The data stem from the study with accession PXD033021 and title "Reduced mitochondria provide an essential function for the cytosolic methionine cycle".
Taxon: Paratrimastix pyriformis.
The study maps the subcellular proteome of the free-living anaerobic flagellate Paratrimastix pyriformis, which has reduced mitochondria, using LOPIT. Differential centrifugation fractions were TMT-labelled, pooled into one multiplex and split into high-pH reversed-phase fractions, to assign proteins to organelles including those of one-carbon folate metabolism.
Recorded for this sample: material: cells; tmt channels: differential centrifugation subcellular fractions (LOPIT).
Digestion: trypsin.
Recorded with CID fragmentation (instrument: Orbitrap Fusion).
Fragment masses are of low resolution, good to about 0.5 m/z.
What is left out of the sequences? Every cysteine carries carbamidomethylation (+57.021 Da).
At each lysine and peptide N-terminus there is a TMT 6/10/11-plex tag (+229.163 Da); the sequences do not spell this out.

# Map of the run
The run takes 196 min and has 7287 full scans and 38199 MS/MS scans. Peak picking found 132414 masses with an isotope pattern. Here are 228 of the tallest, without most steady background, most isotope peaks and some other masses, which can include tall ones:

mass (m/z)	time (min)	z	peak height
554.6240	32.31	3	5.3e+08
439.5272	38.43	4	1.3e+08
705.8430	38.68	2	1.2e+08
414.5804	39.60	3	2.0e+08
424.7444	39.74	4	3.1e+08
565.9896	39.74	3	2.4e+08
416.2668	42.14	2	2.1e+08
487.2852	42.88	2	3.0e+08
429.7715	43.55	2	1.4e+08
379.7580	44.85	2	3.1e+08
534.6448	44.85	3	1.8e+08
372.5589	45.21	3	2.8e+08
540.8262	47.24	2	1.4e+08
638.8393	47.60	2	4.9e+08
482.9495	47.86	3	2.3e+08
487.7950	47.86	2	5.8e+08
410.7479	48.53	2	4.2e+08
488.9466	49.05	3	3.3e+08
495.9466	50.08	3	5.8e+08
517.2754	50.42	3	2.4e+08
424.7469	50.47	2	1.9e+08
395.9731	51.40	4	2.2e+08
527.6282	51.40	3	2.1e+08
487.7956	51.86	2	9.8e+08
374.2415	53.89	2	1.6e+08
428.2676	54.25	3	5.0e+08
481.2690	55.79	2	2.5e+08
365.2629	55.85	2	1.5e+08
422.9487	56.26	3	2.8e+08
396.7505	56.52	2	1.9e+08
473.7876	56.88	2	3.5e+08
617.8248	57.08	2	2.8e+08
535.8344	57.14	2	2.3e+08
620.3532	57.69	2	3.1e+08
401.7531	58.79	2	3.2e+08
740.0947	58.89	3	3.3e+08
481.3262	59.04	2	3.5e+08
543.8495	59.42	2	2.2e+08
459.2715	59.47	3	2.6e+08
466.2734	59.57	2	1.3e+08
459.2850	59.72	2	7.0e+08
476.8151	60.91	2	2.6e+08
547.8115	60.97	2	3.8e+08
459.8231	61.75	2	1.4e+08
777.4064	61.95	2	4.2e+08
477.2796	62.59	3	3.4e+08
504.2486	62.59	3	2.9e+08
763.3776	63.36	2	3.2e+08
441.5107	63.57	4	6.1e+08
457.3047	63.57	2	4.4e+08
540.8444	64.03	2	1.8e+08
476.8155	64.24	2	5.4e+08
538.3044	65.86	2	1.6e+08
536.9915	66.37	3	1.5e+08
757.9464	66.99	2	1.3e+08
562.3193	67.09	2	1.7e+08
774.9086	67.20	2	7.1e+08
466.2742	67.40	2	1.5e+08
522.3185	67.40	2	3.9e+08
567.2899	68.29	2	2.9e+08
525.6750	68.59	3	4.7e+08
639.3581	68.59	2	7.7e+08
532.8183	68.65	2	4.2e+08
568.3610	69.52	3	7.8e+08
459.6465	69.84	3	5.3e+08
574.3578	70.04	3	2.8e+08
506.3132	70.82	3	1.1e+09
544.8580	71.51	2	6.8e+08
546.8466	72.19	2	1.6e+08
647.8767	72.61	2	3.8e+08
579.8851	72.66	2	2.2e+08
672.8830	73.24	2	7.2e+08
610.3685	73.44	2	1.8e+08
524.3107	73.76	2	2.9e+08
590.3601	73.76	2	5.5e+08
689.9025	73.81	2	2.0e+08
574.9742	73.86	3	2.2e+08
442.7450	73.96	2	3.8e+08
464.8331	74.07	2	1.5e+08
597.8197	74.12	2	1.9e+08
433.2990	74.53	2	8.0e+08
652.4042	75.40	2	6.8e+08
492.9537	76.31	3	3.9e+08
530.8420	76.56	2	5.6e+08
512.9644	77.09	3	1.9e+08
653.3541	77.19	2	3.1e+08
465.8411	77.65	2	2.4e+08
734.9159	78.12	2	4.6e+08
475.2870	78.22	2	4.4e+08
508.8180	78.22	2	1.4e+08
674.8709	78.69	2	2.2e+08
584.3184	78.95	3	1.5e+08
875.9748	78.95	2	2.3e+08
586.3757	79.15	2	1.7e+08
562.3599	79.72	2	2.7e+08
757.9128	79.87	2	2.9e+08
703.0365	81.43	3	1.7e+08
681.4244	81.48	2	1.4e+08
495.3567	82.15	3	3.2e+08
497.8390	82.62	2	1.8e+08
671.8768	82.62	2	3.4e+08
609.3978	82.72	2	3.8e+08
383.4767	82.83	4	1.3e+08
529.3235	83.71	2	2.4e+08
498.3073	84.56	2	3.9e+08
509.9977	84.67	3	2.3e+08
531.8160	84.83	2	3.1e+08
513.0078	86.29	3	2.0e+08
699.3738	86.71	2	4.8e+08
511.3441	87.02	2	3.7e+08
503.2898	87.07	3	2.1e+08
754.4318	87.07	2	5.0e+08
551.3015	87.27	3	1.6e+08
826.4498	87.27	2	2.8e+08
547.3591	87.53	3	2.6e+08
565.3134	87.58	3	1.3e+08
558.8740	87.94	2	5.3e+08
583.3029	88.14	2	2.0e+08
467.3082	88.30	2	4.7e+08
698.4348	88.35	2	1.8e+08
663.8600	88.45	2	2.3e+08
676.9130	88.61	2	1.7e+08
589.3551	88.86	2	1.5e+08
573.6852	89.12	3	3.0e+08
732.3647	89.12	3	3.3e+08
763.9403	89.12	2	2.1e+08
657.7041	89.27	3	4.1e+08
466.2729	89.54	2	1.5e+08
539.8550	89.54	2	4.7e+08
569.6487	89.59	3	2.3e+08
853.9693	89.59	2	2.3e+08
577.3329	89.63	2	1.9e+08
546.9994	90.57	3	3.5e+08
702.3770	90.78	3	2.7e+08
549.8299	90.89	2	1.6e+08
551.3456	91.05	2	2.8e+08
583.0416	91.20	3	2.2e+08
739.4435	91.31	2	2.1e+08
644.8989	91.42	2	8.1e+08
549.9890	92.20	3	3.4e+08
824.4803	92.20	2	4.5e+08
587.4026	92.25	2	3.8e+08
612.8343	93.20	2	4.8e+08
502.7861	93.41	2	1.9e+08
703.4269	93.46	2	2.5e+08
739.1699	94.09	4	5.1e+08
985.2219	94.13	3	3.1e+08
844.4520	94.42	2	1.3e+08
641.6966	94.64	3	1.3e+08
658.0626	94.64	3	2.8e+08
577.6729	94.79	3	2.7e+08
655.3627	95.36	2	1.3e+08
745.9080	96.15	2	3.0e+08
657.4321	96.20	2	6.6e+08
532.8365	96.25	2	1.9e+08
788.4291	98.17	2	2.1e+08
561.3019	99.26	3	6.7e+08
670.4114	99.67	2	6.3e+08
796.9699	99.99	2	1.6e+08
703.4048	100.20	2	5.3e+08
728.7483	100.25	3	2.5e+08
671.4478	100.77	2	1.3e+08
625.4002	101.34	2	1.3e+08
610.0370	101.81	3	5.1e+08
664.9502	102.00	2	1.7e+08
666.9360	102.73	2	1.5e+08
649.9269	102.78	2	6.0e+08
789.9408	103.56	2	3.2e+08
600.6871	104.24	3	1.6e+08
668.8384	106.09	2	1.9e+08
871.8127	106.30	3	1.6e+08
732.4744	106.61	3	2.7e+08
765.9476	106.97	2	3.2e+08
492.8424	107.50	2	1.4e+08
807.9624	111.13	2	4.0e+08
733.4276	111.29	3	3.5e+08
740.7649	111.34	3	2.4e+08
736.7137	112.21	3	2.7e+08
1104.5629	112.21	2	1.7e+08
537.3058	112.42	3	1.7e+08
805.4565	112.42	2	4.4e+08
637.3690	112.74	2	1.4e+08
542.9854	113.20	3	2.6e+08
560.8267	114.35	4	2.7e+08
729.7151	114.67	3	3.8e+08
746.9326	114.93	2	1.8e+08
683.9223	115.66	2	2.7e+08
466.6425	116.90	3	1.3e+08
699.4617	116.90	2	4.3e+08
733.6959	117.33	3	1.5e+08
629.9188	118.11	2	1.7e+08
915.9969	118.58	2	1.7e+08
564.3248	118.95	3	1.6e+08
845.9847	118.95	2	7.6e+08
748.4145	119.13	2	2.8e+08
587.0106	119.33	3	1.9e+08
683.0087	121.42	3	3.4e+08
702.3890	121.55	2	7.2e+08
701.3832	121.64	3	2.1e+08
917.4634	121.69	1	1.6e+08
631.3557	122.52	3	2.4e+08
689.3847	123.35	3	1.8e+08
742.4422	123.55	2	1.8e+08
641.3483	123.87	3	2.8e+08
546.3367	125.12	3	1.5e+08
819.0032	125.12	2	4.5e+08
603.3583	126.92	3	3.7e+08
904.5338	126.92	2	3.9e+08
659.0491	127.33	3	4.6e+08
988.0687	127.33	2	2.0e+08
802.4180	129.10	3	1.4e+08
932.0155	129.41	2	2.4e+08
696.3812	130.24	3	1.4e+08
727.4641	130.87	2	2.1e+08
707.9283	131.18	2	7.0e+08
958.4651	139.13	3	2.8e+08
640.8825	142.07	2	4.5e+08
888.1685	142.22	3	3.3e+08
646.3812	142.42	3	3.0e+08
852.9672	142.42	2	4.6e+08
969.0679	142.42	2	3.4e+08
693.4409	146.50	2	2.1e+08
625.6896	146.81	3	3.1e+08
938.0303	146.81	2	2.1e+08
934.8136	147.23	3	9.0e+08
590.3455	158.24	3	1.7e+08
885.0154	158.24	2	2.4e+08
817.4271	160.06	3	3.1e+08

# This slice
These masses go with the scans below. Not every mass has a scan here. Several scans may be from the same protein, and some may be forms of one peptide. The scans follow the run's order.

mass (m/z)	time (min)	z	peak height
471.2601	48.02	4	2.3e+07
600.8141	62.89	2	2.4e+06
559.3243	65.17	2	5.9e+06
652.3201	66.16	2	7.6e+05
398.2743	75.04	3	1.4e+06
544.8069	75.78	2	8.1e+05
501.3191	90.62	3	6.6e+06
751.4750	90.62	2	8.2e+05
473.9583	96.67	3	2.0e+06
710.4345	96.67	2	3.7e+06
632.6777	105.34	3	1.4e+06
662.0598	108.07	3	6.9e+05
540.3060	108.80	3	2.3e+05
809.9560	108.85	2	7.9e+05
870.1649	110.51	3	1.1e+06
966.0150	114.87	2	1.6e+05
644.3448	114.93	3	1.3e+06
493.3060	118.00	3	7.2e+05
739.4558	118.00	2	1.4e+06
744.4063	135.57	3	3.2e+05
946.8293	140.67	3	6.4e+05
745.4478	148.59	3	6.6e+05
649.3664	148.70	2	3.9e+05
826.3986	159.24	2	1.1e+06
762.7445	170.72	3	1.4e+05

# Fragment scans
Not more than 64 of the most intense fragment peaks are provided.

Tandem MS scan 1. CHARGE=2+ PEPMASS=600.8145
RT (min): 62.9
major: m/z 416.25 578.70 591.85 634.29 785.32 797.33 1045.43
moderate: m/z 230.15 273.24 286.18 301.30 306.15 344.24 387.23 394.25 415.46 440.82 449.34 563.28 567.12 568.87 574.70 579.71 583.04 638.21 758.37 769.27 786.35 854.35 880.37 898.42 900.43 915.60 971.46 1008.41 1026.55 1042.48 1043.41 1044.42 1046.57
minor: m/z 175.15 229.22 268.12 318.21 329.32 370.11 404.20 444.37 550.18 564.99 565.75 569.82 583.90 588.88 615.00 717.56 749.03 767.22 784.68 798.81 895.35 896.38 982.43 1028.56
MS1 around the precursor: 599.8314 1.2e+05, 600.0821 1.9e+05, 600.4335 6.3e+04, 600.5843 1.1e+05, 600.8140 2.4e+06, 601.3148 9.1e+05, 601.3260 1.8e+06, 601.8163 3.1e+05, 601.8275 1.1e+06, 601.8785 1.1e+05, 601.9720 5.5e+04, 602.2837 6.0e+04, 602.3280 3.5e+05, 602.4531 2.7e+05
ID: ADFAYTQR (0.99)
From: Telomere length regulation protein conserved domain-containing protein (PAPYR_6930, A0ABQ8UE57)
Fragment ions:
y1 175.15
y3 404.20
y5 638.21
y6 785.32
y7 900.43
b1 301.30
b2 416.25
b3 563.28
b4 634.29
b5 797.33
b6 898.42
b7 1026.55
y2-NH3 286.18
y3-NH3 387.23
y4-NH3 550.18
b6-H2O 880.37
b7-H2O 1008.41
a1 273.24
parent-H2O 2+ 591.85
y6 isotope 786.35

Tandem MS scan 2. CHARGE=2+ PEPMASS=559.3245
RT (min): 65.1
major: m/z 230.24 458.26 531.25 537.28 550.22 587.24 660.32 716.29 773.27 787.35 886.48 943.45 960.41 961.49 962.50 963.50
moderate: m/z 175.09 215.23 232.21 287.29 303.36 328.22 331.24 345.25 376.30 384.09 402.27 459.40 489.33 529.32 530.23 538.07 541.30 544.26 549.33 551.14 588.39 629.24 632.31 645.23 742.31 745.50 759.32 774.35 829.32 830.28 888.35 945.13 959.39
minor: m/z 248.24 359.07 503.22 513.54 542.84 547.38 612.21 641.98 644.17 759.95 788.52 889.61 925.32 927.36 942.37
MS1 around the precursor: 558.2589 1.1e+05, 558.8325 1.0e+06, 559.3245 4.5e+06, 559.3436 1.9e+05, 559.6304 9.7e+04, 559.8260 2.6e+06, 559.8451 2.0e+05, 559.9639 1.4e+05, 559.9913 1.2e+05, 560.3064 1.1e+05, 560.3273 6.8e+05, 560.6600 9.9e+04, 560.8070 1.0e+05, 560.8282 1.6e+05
ID: TAEEIIGR (0.99)
From: Prefoldin subunit 3 (PAPYR_6203, A0ABQ8UH28)
Fragment ions:
y1 175.09
y2 232.21
y3 345.25
y4 458.26
y5 587.24
y6 716.29
y7 787.35
b1 331.24
b2 402.27
b3 531.25
b4 660.32
b5 773.27
b6 886.48
b7 943.45
y3-NH3 328.22
a3 503.22
a4 632.31
parent-H2O 2+ 550.22
y4 isotope 459.40
y5 isotope 588.39
b5 isotope 774.35
y7 isotope 788.52

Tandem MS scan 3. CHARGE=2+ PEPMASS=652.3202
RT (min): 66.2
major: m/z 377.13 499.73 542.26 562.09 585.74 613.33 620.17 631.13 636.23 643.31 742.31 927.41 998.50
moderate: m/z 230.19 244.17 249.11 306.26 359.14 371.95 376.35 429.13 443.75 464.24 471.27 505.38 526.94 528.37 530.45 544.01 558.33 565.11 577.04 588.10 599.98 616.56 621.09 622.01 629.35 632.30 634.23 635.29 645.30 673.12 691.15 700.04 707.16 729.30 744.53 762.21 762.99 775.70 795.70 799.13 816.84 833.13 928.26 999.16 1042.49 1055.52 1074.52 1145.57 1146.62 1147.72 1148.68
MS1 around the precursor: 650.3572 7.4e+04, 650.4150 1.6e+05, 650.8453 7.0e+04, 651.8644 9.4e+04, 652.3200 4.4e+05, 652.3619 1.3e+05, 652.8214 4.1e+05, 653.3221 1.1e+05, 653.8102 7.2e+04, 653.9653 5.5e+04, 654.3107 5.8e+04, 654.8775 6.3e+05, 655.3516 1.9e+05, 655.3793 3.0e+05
ID: AGLAAEGQAGDD (0.99)
From: Telomere length regulation protein conserved domain-containing protein (PAPYR_6930, A0ABQ8UE57)
Fragment ions:
y2 249.11
y4 377.13
y6 562.09
y7 691.15
y8 762.21
y9 833.13
b3 471.27
b4 542.26
b5 613.33
b6 742.31
b8 927.41
b9 998.50
b10 1055.52
y4-H2O 359.14
y7-H2O 673.12
parent-H2O 2+ 643.31
b8 isotope 928.26

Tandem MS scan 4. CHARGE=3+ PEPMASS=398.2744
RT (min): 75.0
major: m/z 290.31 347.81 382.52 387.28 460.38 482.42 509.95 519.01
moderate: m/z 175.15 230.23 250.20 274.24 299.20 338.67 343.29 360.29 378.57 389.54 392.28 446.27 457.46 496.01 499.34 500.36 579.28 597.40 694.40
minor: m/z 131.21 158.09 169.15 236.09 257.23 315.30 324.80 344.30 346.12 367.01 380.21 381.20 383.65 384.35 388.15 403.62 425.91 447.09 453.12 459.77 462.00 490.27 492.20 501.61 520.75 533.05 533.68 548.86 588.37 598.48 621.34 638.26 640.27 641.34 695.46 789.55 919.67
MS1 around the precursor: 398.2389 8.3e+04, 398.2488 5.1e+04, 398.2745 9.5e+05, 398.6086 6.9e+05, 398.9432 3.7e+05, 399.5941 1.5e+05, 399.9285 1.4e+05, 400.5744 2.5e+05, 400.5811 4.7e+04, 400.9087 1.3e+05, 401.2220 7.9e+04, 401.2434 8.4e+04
ID: LRPPLIVR (0.99)
From: Telomere length regulation protein conserved domain-containing protein (PAPYR_6930, A0ABQ8UE57)
Fragment ions:
y1 175.15
y2 274.24
y3 387.28
y4 500.36
y5 597.40
y6 694.40
y6 2+ 347.81
b1 343.29
b2 499.34
b2 2+ 250.20
b6 919.67
b6 2+ 460.38
b7 2+ 509.95
y1-NH3 158.09
y2-NH3 257.23
b2-NH3 482.42
y3 isotope 388.15
y5 isotope 598.48
y6 isotope 695.46

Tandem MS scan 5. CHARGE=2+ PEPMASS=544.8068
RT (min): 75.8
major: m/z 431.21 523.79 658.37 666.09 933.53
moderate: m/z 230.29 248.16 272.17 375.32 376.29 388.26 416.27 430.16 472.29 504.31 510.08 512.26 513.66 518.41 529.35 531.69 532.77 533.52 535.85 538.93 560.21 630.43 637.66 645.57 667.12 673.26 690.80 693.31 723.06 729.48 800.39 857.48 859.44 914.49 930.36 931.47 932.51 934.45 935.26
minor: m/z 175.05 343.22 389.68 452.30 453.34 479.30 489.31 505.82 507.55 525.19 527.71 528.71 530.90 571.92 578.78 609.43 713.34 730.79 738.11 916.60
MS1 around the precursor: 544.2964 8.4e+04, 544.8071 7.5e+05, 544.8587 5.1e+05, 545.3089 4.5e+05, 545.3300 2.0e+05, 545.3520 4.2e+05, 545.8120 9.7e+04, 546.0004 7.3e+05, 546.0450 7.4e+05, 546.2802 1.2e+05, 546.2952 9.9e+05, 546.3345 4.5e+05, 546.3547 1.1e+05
ID: WLEAAGGR (0.99)
From: histone acetyltransferase (PAPYR_7784, A0ABQ8UGN5)
Fragment ions:
y1 175.05
y5 431.21
y6 560.21
y7 673.26
b1 416.27
b2 529.35
b3 658.37
b4 729.48
b5 800.39
b6 857.48
b7 914.49
y4-NH3 343.22
b2-NH3 512.26
a1 388.26
a3 630.43
parent-H2O 2+ 535.85

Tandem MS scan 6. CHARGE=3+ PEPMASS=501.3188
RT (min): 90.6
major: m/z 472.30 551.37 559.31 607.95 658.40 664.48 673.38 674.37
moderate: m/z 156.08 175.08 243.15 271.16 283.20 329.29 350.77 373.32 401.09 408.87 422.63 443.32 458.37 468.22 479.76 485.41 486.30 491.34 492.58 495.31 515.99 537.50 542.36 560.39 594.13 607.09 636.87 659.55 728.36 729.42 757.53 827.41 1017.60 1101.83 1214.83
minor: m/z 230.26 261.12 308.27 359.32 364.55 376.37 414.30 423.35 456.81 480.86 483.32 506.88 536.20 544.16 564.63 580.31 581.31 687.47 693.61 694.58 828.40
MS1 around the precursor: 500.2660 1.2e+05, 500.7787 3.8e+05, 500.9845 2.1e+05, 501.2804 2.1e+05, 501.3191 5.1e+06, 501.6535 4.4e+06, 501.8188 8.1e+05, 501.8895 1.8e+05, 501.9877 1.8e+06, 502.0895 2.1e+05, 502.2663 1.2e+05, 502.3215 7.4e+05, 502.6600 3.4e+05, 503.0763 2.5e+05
ID: VRPYVVSAILR (0.99)
From: phenylalanine--tRNA ligase (PAPYR_881, A0ABQ8UT16)
Fragment ions:
y1 175.08
y4 472.30
y5 559.31
y6 658.40
y7 757.53
y9 1017.60
b1 329.29
b2 485.41
b2 2+ 243.15
b4 2+ 373.32
b5 2+ 422.63
b7 2+ 515.99
b8 2+ 551.37
b9 1214.83
b9 2+ 607.95
b10 2+ 664.48
b2-NH3 468.22
b4-NH3 728.36
b7-H2O 2+ 506.88
b8-H2O 2+ or y5-NH3 542.36
parent-H2O 3+ 495.31
y5 isotope 560.39
y6 isotope 659.55
b4-NH3 isotope 729.42

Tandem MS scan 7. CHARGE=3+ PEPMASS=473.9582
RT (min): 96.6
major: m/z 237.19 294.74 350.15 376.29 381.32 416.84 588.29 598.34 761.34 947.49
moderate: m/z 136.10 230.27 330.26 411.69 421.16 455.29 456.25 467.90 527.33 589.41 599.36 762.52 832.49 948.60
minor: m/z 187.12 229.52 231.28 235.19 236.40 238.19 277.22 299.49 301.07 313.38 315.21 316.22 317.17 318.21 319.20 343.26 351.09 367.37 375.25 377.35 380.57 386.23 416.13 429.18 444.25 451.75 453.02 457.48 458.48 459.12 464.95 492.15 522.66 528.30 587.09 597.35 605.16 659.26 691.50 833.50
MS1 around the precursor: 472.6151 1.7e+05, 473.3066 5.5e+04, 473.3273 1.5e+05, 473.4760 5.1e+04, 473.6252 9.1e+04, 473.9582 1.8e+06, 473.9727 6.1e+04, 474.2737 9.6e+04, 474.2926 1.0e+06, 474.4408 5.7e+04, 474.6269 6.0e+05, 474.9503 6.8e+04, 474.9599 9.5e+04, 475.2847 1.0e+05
ID: ILAAYADPK (0.99)
From: phenylalanine--tRNA ligase (PAPYR_881, A0ABQ8UT16)
Fragment ions:
y1 376.29
y2 2+ 237.19
y3 588.29
y3 2+ 294.74
y4 659.26
y4 2+ 330.26
y5 2+ 411.69
b1 343.26
b3 527.33
b4 598.34
b5 761.34
b5 2+ 381.32
b6 832.49
b6 2+ 416.84
b7 947.49
b8 2+ 522.66
y2-H2O 455.29
a1 315.21
parent-H2O 3+ 467.90
Y immonium 136.10
y1 isotope 377.35
b3 isotope 528.30
y3 isotope 589.41
b4 isotope 599.36
b5 isotope 762.52
b6 isotope 833.50
b7 isotope 948.60

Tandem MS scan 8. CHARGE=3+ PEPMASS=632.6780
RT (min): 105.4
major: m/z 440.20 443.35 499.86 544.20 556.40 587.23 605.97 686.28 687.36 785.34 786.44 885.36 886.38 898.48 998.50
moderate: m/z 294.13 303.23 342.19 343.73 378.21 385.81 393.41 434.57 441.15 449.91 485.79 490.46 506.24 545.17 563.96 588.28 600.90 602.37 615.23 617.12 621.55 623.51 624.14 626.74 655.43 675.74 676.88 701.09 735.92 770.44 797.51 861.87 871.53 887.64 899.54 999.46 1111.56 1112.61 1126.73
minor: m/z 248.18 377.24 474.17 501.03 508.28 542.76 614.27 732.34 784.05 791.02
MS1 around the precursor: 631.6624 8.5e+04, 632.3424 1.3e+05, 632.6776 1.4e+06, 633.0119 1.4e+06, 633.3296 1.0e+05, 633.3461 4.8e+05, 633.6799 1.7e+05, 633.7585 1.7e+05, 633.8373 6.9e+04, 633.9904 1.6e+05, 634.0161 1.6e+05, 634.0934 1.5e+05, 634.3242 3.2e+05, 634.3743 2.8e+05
ID: EANPEDIIVVFHQR (0.99)
From: Uncharacterized protein (PAPYR_5221, A0ABQ8UI81)
Fragment ions:
y2 303.23
y3 440.20
y4 587.23
y4 2+ 294.13
y5 686.28
y5 2+ 343.73
y6 785.34
y6 2+ 393.41
y7 898.48
y7 2+ 449.91
y8 2+ 506.24
y9 1126.73
y9 2+ 563.96
b3 544.20
b5 770.44
b5 2+ 385.81
b6 885.36
b6 2+ 443.35
b7 998.50
b7 2+ 499.86
b8 1111.56
b8 2+ 556.40
b9 2+ 605.97
b10 2+ 655.43
b12 2+ 797.51
b13 2+ 861.87
parent-H2O 3+ 626.74
y3 isotope 441.15
b3 isotope 545.17
y4 isotope 588.28
y5 isotope 687.36
y6 isotope 786.44
b6 isotope 886.38
y7 isotope 899.54
b7 isotope 999.46
b8 isotope 1112.61

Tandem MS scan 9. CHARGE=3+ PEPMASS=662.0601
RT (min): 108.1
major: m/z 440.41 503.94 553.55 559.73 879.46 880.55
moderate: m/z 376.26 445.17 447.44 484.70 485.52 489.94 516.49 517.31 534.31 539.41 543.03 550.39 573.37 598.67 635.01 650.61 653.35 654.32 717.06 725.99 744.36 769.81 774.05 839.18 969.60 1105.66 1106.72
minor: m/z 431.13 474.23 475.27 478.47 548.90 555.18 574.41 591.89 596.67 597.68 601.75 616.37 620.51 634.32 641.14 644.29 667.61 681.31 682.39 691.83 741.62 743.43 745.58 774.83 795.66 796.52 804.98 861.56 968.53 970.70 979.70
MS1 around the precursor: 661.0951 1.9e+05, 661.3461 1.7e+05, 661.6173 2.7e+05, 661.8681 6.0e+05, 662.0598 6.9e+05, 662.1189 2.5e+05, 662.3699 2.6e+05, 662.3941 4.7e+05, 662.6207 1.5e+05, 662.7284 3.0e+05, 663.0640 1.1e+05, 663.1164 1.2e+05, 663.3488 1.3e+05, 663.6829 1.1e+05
ID: HAALVGDLVPTFSAK (0.99)
From: Telomere length regulation protein conserved domain-containing protein (PAPYR_6930, A0ABQ8UE57)
Fragment ions:
y1 376.26
y3 534.31
y4 681.31
y6 879.46
y6 2+ 440.41
y7 2+ 489.94
y13 2+ 774.05
b8 2+ 503.94
b9 1105.66
b9 2+ 553.55
b12 2+ 725.99
b13 2+ 769.81
b14 2+ 804.98
b12-H2O 2+ 717.06
b7 2+ or y2 447.44
y6 isotope 880.55

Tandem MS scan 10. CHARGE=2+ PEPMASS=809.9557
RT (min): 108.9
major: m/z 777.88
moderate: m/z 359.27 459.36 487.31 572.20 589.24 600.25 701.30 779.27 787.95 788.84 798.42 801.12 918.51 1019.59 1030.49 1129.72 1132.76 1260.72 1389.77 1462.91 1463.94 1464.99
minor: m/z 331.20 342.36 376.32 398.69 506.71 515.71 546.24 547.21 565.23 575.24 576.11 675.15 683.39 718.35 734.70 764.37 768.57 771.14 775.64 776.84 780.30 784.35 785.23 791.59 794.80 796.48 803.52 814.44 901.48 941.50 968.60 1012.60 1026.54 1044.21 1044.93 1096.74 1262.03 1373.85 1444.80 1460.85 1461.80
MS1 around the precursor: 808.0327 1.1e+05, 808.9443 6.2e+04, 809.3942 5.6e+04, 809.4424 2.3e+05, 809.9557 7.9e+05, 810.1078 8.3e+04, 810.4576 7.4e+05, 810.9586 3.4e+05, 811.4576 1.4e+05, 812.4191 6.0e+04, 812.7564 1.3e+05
ID: EQITISEVMIAR (0.99)
From: Prefoldin subunit 3 (PAPYR_6203, A0ABQ8UH28)
Fragment ions:
y5 589.24
y6 718.35
y8 918.51
y9 1019.59
y10 1132.76
b2 487.31
b3 600.25
b5 814.44
b7 1030.49
b8 1129.72
b10 1373.85
b11 1444.80
b4-H2O 683.39
b5-H2O 796.48
b7-H2O 1012.60
a1 331.20
a2 459.36
b4 or y6-NH3 701.30
y11 or b9 1260.72
parent-H2O 2+ 801.12

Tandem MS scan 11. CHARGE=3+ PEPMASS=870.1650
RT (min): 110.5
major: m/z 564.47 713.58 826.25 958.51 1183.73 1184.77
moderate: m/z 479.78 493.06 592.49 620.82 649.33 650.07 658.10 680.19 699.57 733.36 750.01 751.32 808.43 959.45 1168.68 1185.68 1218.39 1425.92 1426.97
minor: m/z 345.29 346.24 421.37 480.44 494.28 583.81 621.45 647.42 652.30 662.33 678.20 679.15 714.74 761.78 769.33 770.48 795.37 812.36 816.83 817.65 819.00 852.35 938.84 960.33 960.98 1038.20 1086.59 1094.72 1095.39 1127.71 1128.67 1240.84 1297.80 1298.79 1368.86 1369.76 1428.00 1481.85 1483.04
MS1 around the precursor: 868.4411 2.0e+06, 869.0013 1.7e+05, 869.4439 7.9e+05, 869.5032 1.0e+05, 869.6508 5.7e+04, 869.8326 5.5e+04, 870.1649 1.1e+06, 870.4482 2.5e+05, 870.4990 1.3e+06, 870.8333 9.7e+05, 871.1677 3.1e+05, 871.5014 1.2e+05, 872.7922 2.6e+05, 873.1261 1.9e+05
ID: RPTTLTLDLGQPQPQAQIFVR (0.99)
From: Uncharacterized protein (PAPYR_5221, A0ABQ8UI81)
Fragment ions:
y3 421.37
y5 662.33
y6 733.36
y8 958.51
y8 2+ 479.78
y9 1086.59
y10 1183.73
y10 2+ 592.49
y12 1368.86
y13 1481.85
b8 1127.71
b8 2+ 564.47
b9 1240.84
b10 1297.80
b10 2+ 649.33
b11 1425.92
b11 2+ 713.58
b13 2+ 826.25
b15 2+ 938.84
b17 2+ 1038.20
b18 2+ 1094.72
y8 isotope 959.45
b8 isotope 1128.67
y10 isotope 1184.77
b10 isotope 1298.79
b11 isotope 1426.97

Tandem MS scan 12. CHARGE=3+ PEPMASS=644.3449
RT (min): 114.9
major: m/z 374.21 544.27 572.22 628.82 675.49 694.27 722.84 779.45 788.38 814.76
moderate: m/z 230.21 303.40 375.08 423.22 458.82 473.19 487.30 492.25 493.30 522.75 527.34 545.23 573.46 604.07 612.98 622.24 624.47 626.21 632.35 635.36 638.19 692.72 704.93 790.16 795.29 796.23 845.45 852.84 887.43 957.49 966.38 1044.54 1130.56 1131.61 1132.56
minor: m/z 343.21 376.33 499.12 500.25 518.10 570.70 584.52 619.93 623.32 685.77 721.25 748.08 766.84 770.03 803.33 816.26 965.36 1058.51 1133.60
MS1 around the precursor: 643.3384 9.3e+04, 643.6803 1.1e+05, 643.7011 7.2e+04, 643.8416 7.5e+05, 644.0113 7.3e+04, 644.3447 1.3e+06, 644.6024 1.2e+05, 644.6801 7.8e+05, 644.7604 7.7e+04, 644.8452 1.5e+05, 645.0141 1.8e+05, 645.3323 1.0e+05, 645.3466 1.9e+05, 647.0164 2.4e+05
ID: QAASEEAQVLMGLAQR (0.99)
From: Telomere length regulation protein conserved domain-containing protein (PAPYR_6930, A0ABQ8UE57)
Fragment ions:
y2 303.40
y3 374.21
y4 487.30
y5 544.27
y6 675.49
y7 788.38
y8 887.43
b3 500.25
b6 845.45
b7 2+ 458.82
b8 1044.54
b8 2+ 522.75
b9 2+ 572.22
b10 2+ 628.82
b11 2+ 694.27
b12 2+ 722.84
b13 2+ 779.45
b14 2+ 814.76
y5-NH3 527.34
y3 isotope 375.08
y5 isotope 545.23

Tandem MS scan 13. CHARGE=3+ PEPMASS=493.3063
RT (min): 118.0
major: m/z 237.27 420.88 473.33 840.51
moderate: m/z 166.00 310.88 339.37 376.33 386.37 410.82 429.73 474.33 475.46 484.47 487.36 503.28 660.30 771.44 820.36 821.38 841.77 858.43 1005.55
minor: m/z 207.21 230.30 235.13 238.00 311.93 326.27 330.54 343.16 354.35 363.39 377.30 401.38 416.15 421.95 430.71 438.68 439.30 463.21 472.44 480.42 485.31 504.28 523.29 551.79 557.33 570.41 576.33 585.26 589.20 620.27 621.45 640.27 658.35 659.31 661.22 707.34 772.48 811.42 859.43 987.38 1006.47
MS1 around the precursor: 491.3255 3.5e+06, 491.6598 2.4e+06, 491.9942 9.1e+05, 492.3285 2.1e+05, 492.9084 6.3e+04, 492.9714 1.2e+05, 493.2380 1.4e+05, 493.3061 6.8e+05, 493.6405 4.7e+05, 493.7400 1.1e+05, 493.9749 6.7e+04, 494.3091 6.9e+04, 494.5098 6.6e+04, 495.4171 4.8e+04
ID: IVDTLSFPK (0.99)
From: Telomere length regulation protein conserved domain-containing protein (PAPYR_6930, A0ABQ8UE57)
Fragment ions:
y1 376.33
y2 473.33
y2 2+ 237.27
y3 620.27
y3 2+ 310.88
y4 707.34
y4 2+ 354.35
y5 820.36
y5 2+ 410.82
b3 557.33
b4 658.35
b5 771.44
b5 2+ 386.37
b6 858.43
b6 2+ 429.73
b7 1005.55
b7 2+ 503.28
b6-H2O 840.51
b6-H2O 2+ 420.88
y2 isotope 474.33
y3 isotope 621.45
b4 isotope 659.31
b5 isotope 772.48
y5 isotope 821.38
b6 isotope 859.43
b7 isotope 1006.47

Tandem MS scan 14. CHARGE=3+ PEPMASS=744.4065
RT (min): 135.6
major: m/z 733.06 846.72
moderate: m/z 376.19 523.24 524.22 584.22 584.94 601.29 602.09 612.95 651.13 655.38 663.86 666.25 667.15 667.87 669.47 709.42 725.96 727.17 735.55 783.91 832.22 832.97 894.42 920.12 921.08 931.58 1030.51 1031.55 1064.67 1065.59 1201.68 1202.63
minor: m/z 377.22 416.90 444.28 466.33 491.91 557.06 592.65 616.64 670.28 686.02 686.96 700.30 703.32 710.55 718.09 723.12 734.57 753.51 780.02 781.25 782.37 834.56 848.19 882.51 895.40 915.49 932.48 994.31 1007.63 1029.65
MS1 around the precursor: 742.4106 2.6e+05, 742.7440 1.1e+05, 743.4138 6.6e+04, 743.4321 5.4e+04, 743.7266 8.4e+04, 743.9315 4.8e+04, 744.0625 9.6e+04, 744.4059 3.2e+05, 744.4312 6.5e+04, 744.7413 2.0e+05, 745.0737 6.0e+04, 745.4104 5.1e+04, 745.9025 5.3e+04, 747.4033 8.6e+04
ID: ATPGFEVVHGLLDYTLNR (0.99)
From: phenylalanine--tRNA ligase (PAPYR_881, A0ABQ8UT16)
Fragment ions:
y5 666.25
y6 781.25
y7 894.42
y8 1007.63
y9 1064.67
y10 1201.68
y10 2+ 601.29
y12 2+ 700.30
b5 703.32
b7 931.58
b8 1030.51
b9 2+ 584.22
b10 2+ 612.95
b11 2+ 669.47
b12 2+ 725.96
b13 2+ 783.91
b7 isotope 932.48
b8 isotope 1031.55
y9 isotope 1065.59
y10 isotope 1202.63

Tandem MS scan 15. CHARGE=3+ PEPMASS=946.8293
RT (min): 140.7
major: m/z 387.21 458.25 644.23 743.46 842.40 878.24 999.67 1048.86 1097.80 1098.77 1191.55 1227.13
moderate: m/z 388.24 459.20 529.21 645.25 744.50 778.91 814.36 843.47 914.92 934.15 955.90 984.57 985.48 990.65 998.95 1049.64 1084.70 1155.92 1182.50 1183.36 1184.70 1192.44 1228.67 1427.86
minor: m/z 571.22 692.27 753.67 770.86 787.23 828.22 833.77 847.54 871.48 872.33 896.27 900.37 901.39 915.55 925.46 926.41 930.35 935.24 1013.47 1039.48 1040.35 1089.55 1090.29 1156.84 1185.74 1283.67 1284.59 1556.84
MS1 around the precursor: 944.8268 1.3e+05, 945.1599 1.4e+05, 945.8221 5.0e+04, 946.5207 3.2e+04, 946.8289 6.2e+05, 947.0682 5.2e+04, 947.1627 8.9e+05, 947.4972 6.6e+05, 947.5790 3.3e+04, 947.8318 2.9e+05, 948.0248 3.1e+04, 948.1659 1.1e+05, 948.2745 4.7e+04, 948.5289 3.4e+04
ID: LDLDQGLLSDQQQAEIVVDAAPDR (0.99)
From: Uncharacterized protein (PAPYR_5221, A0ABQ8UI81)
Fragment ions:
y3 387.21
y5 529.21
y6 644.23
y7 743.46
y8 842.40
y10 1084.70
y12 1283.67
y15 2+ 828.22
b3 571.22
b5 814.36
b8 1097.80
b9 1184.70
b11 1427.86
b14 2+ 878.24
b16 2+ 998.95
b17 2+ 1048.86
b19 2+ 1155.92
b21 2+ 1227.13
y4 or b2 458.25
b7 or y18 2+ 984.57
y22 2+ or b20 2+ 1191.55
y3 isotope 388.24
y6 isotope 645.25
y7 isotope 744.50
y8 isotope 843.47
b9 isotope 1185.74
y12 isotope 1284.59

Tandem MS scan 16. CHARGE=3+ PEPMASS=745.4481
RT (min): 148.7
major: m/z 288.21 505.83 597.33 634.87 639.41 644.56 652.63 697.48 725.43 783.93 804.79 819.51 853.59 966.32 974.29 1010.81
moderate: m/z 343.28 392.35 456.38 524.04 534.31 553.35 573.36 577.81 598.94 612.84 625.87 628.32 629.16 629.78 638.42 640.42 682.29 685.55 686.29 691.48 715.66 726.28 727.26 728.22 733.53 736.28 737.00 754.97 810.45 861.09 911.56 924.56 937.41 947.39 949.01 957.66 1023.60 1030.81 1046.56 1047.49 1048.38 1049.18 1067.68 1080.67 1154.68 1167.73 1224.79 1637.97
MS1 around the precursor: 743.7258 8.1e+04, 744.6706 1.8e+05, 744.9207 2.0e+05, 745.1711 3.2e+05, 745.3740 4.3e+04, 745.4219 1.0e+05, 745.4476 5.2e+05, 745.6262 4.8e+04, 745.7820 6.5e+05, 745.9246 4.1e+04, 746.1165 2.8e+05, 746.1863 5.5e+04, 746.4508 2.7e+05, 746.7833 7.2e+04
ID: LPLVMQVGSGGLQQPLVLR (0.99)
From: Uncharacterized protein (PAPYR_5221, A0ABQ8UI81)
Fragment ions:
y2 288.21
y5 597.33
y6 725.43
y7 853.59
y8 966.32
y9 1023.60
y10 1080.67
y11 1167.73
y12 1224.79
y12 2+ 612.84
b1 343.28
b3 553.35
b4 652.63
b5 2+ 392.35
b6 911.56
b6 2+ 456.38
b7 1010.81
b7 2+ 505.83
b8 1067.68
b8 2+ 534.31
b9 1154.68
b9 2+ 577.81
b11 2+ 634.87
b12 2+ 691.48
b14 1637.97
b14 2+ 819.51
b16 2+ 924.56
b17 2+ 974.29
b18 2+ 1030.81
b11-H2O 2+ 625.87
b12-H2O 2+ 682.29
b14-H2O 2+ 810.45
y6 isotope 726.28

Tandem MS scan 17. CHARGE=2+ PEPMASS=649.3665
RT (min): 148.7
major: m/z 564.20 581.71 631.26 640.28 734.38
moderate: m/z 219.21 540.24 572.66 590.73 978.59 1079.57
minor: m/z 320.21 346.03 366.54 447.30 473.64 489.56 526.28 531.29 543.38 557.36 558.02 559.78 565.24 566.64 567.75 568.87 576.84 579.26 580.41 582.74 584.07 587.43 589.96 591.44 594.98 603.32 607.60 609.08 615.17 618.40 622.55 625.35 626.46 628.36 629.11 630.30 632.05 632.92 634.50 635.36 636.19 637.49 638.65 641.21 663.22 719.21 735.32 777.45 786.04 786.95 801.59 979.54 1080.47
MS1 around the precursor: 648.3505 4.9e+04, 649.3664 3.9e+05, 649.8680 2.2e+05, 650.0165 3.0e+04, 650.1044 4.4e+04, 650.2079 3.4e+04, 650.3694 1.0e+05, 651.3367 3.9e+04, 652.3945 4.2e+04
ID: LYEVPFTTV (0.90)
From: phenylalanine--tRNA ligase (PAPYR_881, A0ABQ8UT16)
Fragment ions:
y2 219.21
y3 320.21
y5 564.20
b3 635.36
b4 734.38
b6 978.59
b7 1079.57
parent-H2O 2+ 640.28
y5 isotope 565.24
b4 isotope 735.32
b6 isotope 979.54
b7 isotope 1080.47

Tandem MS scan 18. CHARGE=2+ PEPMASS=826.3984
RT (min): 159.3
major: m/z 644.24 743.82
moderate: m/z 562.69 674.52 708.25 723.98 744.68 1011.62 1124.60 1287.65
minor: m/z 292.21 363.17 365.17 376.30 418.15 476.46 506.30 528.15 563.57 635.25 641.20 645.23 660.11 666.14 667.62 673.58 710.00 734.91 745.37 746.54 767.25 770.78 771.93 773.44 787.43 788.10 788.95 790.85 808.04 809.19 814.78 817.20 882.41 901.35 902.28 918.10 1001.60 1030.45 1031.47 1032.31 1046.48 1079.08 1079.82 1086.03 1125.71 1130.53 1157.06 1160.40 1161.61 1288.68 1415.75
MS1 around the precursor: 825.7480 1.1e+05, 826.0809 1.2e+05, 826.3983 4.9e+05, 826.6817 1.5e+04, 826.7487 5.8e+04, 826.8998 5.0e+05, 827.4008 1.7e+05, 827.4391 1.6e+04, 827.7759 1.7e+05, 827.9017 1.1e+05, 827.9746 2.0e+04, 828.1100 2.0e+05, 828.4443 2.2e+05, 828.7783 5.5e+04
ID: GMTFTDELYQAF (0.99)
From: phenylalanine--tRNA ligase (PAPYR_881, A0ABQ8UT16)
Fragment ions:
y3 365.17
y4 528.15
b7 1011.62
b8 1124.60
b9 1287.65
b10 1415.75
b8 isotope 1125.71
b9 isotope 1288.68

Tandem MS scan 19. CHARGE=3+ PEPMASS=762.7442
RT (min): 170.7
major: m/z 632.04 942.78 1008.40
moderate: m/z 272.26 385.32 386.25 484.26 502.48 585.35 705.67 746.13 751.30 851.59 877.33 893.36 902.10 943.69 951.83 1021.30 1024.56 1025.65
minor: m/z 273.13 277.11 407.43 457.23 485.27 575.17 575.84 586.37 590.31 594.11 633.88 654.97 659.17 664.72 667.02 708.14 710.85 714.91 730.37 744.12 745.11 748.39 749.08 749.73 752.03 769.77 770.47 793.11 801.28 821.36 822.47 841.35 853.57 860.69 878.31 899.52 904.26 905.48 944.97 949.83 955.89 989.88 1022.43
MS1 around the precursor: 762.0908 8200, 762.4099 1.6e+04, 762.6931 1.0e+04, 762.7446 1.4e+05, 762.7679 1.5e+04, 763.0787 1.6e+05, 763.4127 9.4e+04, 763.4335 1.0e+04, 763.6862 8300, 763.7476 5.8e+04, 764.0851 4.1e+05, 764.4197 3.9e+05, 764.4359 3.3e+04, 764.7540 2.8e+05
ID: NLFGCTVQLFEYTVLPR (0.90)
From: Telomere length regulation protein conserved domain-containing protein (PAPYR_6930, A0ABQ8UE57)
Fragment ions:
y2 272.26
y3 385.32
y4 484.26
y5 585.35
y6 748.39
y7 877.33
y8 1024.56
b2 457.23
b5 821.36
b9 2+ 632.04
b13 2+ 902.10
b14 2+ 951.83
b15 2+ 1008.40
b14-H2O 2+ 942.78
b13-H2O 2+ or b13-NH3 2+ 893.36
y3 isotope 386.25
y4 isotope 485.27

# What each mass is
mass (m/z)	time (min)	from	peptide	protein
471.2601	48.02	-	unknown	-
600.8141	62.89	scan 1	ADFAYTQR	Telomere length regulation protein conserved domain-containing protein (A0ABQ8UE57)
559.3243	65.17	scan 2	TAEEIIGR	Prefoldin subunit 3 (A0ABQ8UH28)
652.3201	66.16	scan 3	AGLAAEGQAGDD	Telomere length regulation protein conserved domain-containing protein (A0ABQ8UE57)
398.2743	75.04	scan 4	LRPPLIVR	Telomere length regulation protein conserved domain-containing protein (A0ABQ8UE57)
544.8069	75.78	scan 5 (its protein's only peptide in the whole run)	WLEAAGGR	histone acetyltransferase (A0ABQ8UGN5) (rests on one peptide)
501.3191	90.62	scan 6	VRPYVVSAILR	phenylalanine--tRNA ligase (A0ABQ8UT16)
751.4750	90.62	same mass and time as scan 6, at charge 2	VRPYVVSAILR	phenylalanine--tRNA ligase (A0ABQ8UT16)
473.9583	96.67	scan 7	ILAAYADPK	phenylalanine--tRNA ligase (A0ABQ8UT16)
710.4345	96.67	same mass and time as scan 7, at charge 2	ILAAYADPK	phenylalanine--tRNA ligase (A0ABQ8UT16)
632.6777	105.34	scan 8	EANPEDIIVVFHQR	Uncharacterized protein (A0ABQ8UI81)
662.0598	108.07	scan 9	HAALVGDLVPTFSAK	Telomere length regulation protein conserved domain-containing protein (A0ABQ8UE57)
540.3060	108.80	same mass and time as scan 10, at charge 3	EQITISEVMIAR	Prefoldin subunit 3 (A0ABQ8UH28)
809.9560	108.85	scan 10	EQITISEVMIAR	Prefoldin subunit 3 (A0ABQ8UH28)
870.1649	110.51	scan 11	RPTTLTLDLGQPQPQAQIFVR	Uncharacterized protein (A0ABQ8UI81)
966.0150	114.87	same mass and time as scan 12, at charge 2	QAASEEAQVLMGLAQR	Telomere length regulation protein conserved domain-containing protein (A0ABQ8UE57)
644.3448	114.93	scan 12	QAASEEAQVLMGLAQR	Telomere length regulation protein conserved domain-containing protein (A0ABQ8UE57)
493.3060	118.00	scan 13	IVDTLSFPK	Telomere length regulation protein conserved domain-containing protein (A0ABQ8UE57)
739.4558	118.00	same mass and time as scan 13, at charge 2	IVDTLSFPK	Telomere length regulation protein conserved domain-containing protein (A0ABQ8UE57)
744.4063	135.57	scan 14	ATPGFEVVHGLLDYTLNR	phenylalanine--tRNA ligase (A0ABQ8UT16)
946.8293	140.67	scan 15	LDLDQGLLSDQQQAEIVVDAAPDR	Uncharacterized protein (A0ABQ8UI81)
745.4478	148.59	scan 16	LPLVMQVGSGGLQQPLVLR	Uncharacterized protein (A0ABQ8UI81)
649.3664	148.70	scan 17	LYEVPFTTV	phenylalanine--tRNA ligase (A0ABQ8UT16)
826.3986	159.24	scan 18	GMTFTDELYQAF	phenylalanine--tRNA ligase (A0ABQ8UT16)
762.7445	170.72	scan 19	NLFGCTVQLFEYTVLPR	Telomere length regulation protein conserved domain-containing protein (A0ABQ8UE57)

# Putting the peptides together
- Scans 1, 3, 4, 9, 12, 13 and 19: 7 peptides of Telomere length regulation protein conserved domain-containing protein (PAPYR_6930, A0ABQ8UE57). These scans cover residues 241-248, 341-349, 384-400, 551-566, 689-696, 1626-1640 and 2202-2213 of its 2213 residues.
- Scans 2 and 10: 2 peptides of Prefoldin subunit 3 (PAPYR_6203, A0ABQ8UH28). These scans cover residues 43-50 and 165-176 of its 206 residues.
- Scans 6, 7, 14, 17 and 18: 5 peptides of phenylalanine--tRNA ligase (PAPYR_881, A0ABQ8UT16). These scans cover residues 98-120, 182-190, 492-509 and 602-610 of its 610 residues.
- Scans 8, 11, 15 and 16: 4 peptides of Uncharacterized protein (PAPYR_5221, A0ABQ8UI81). These scans cover residues 194-214, 292-315, 345-358 and 765-783 of its 826 residues.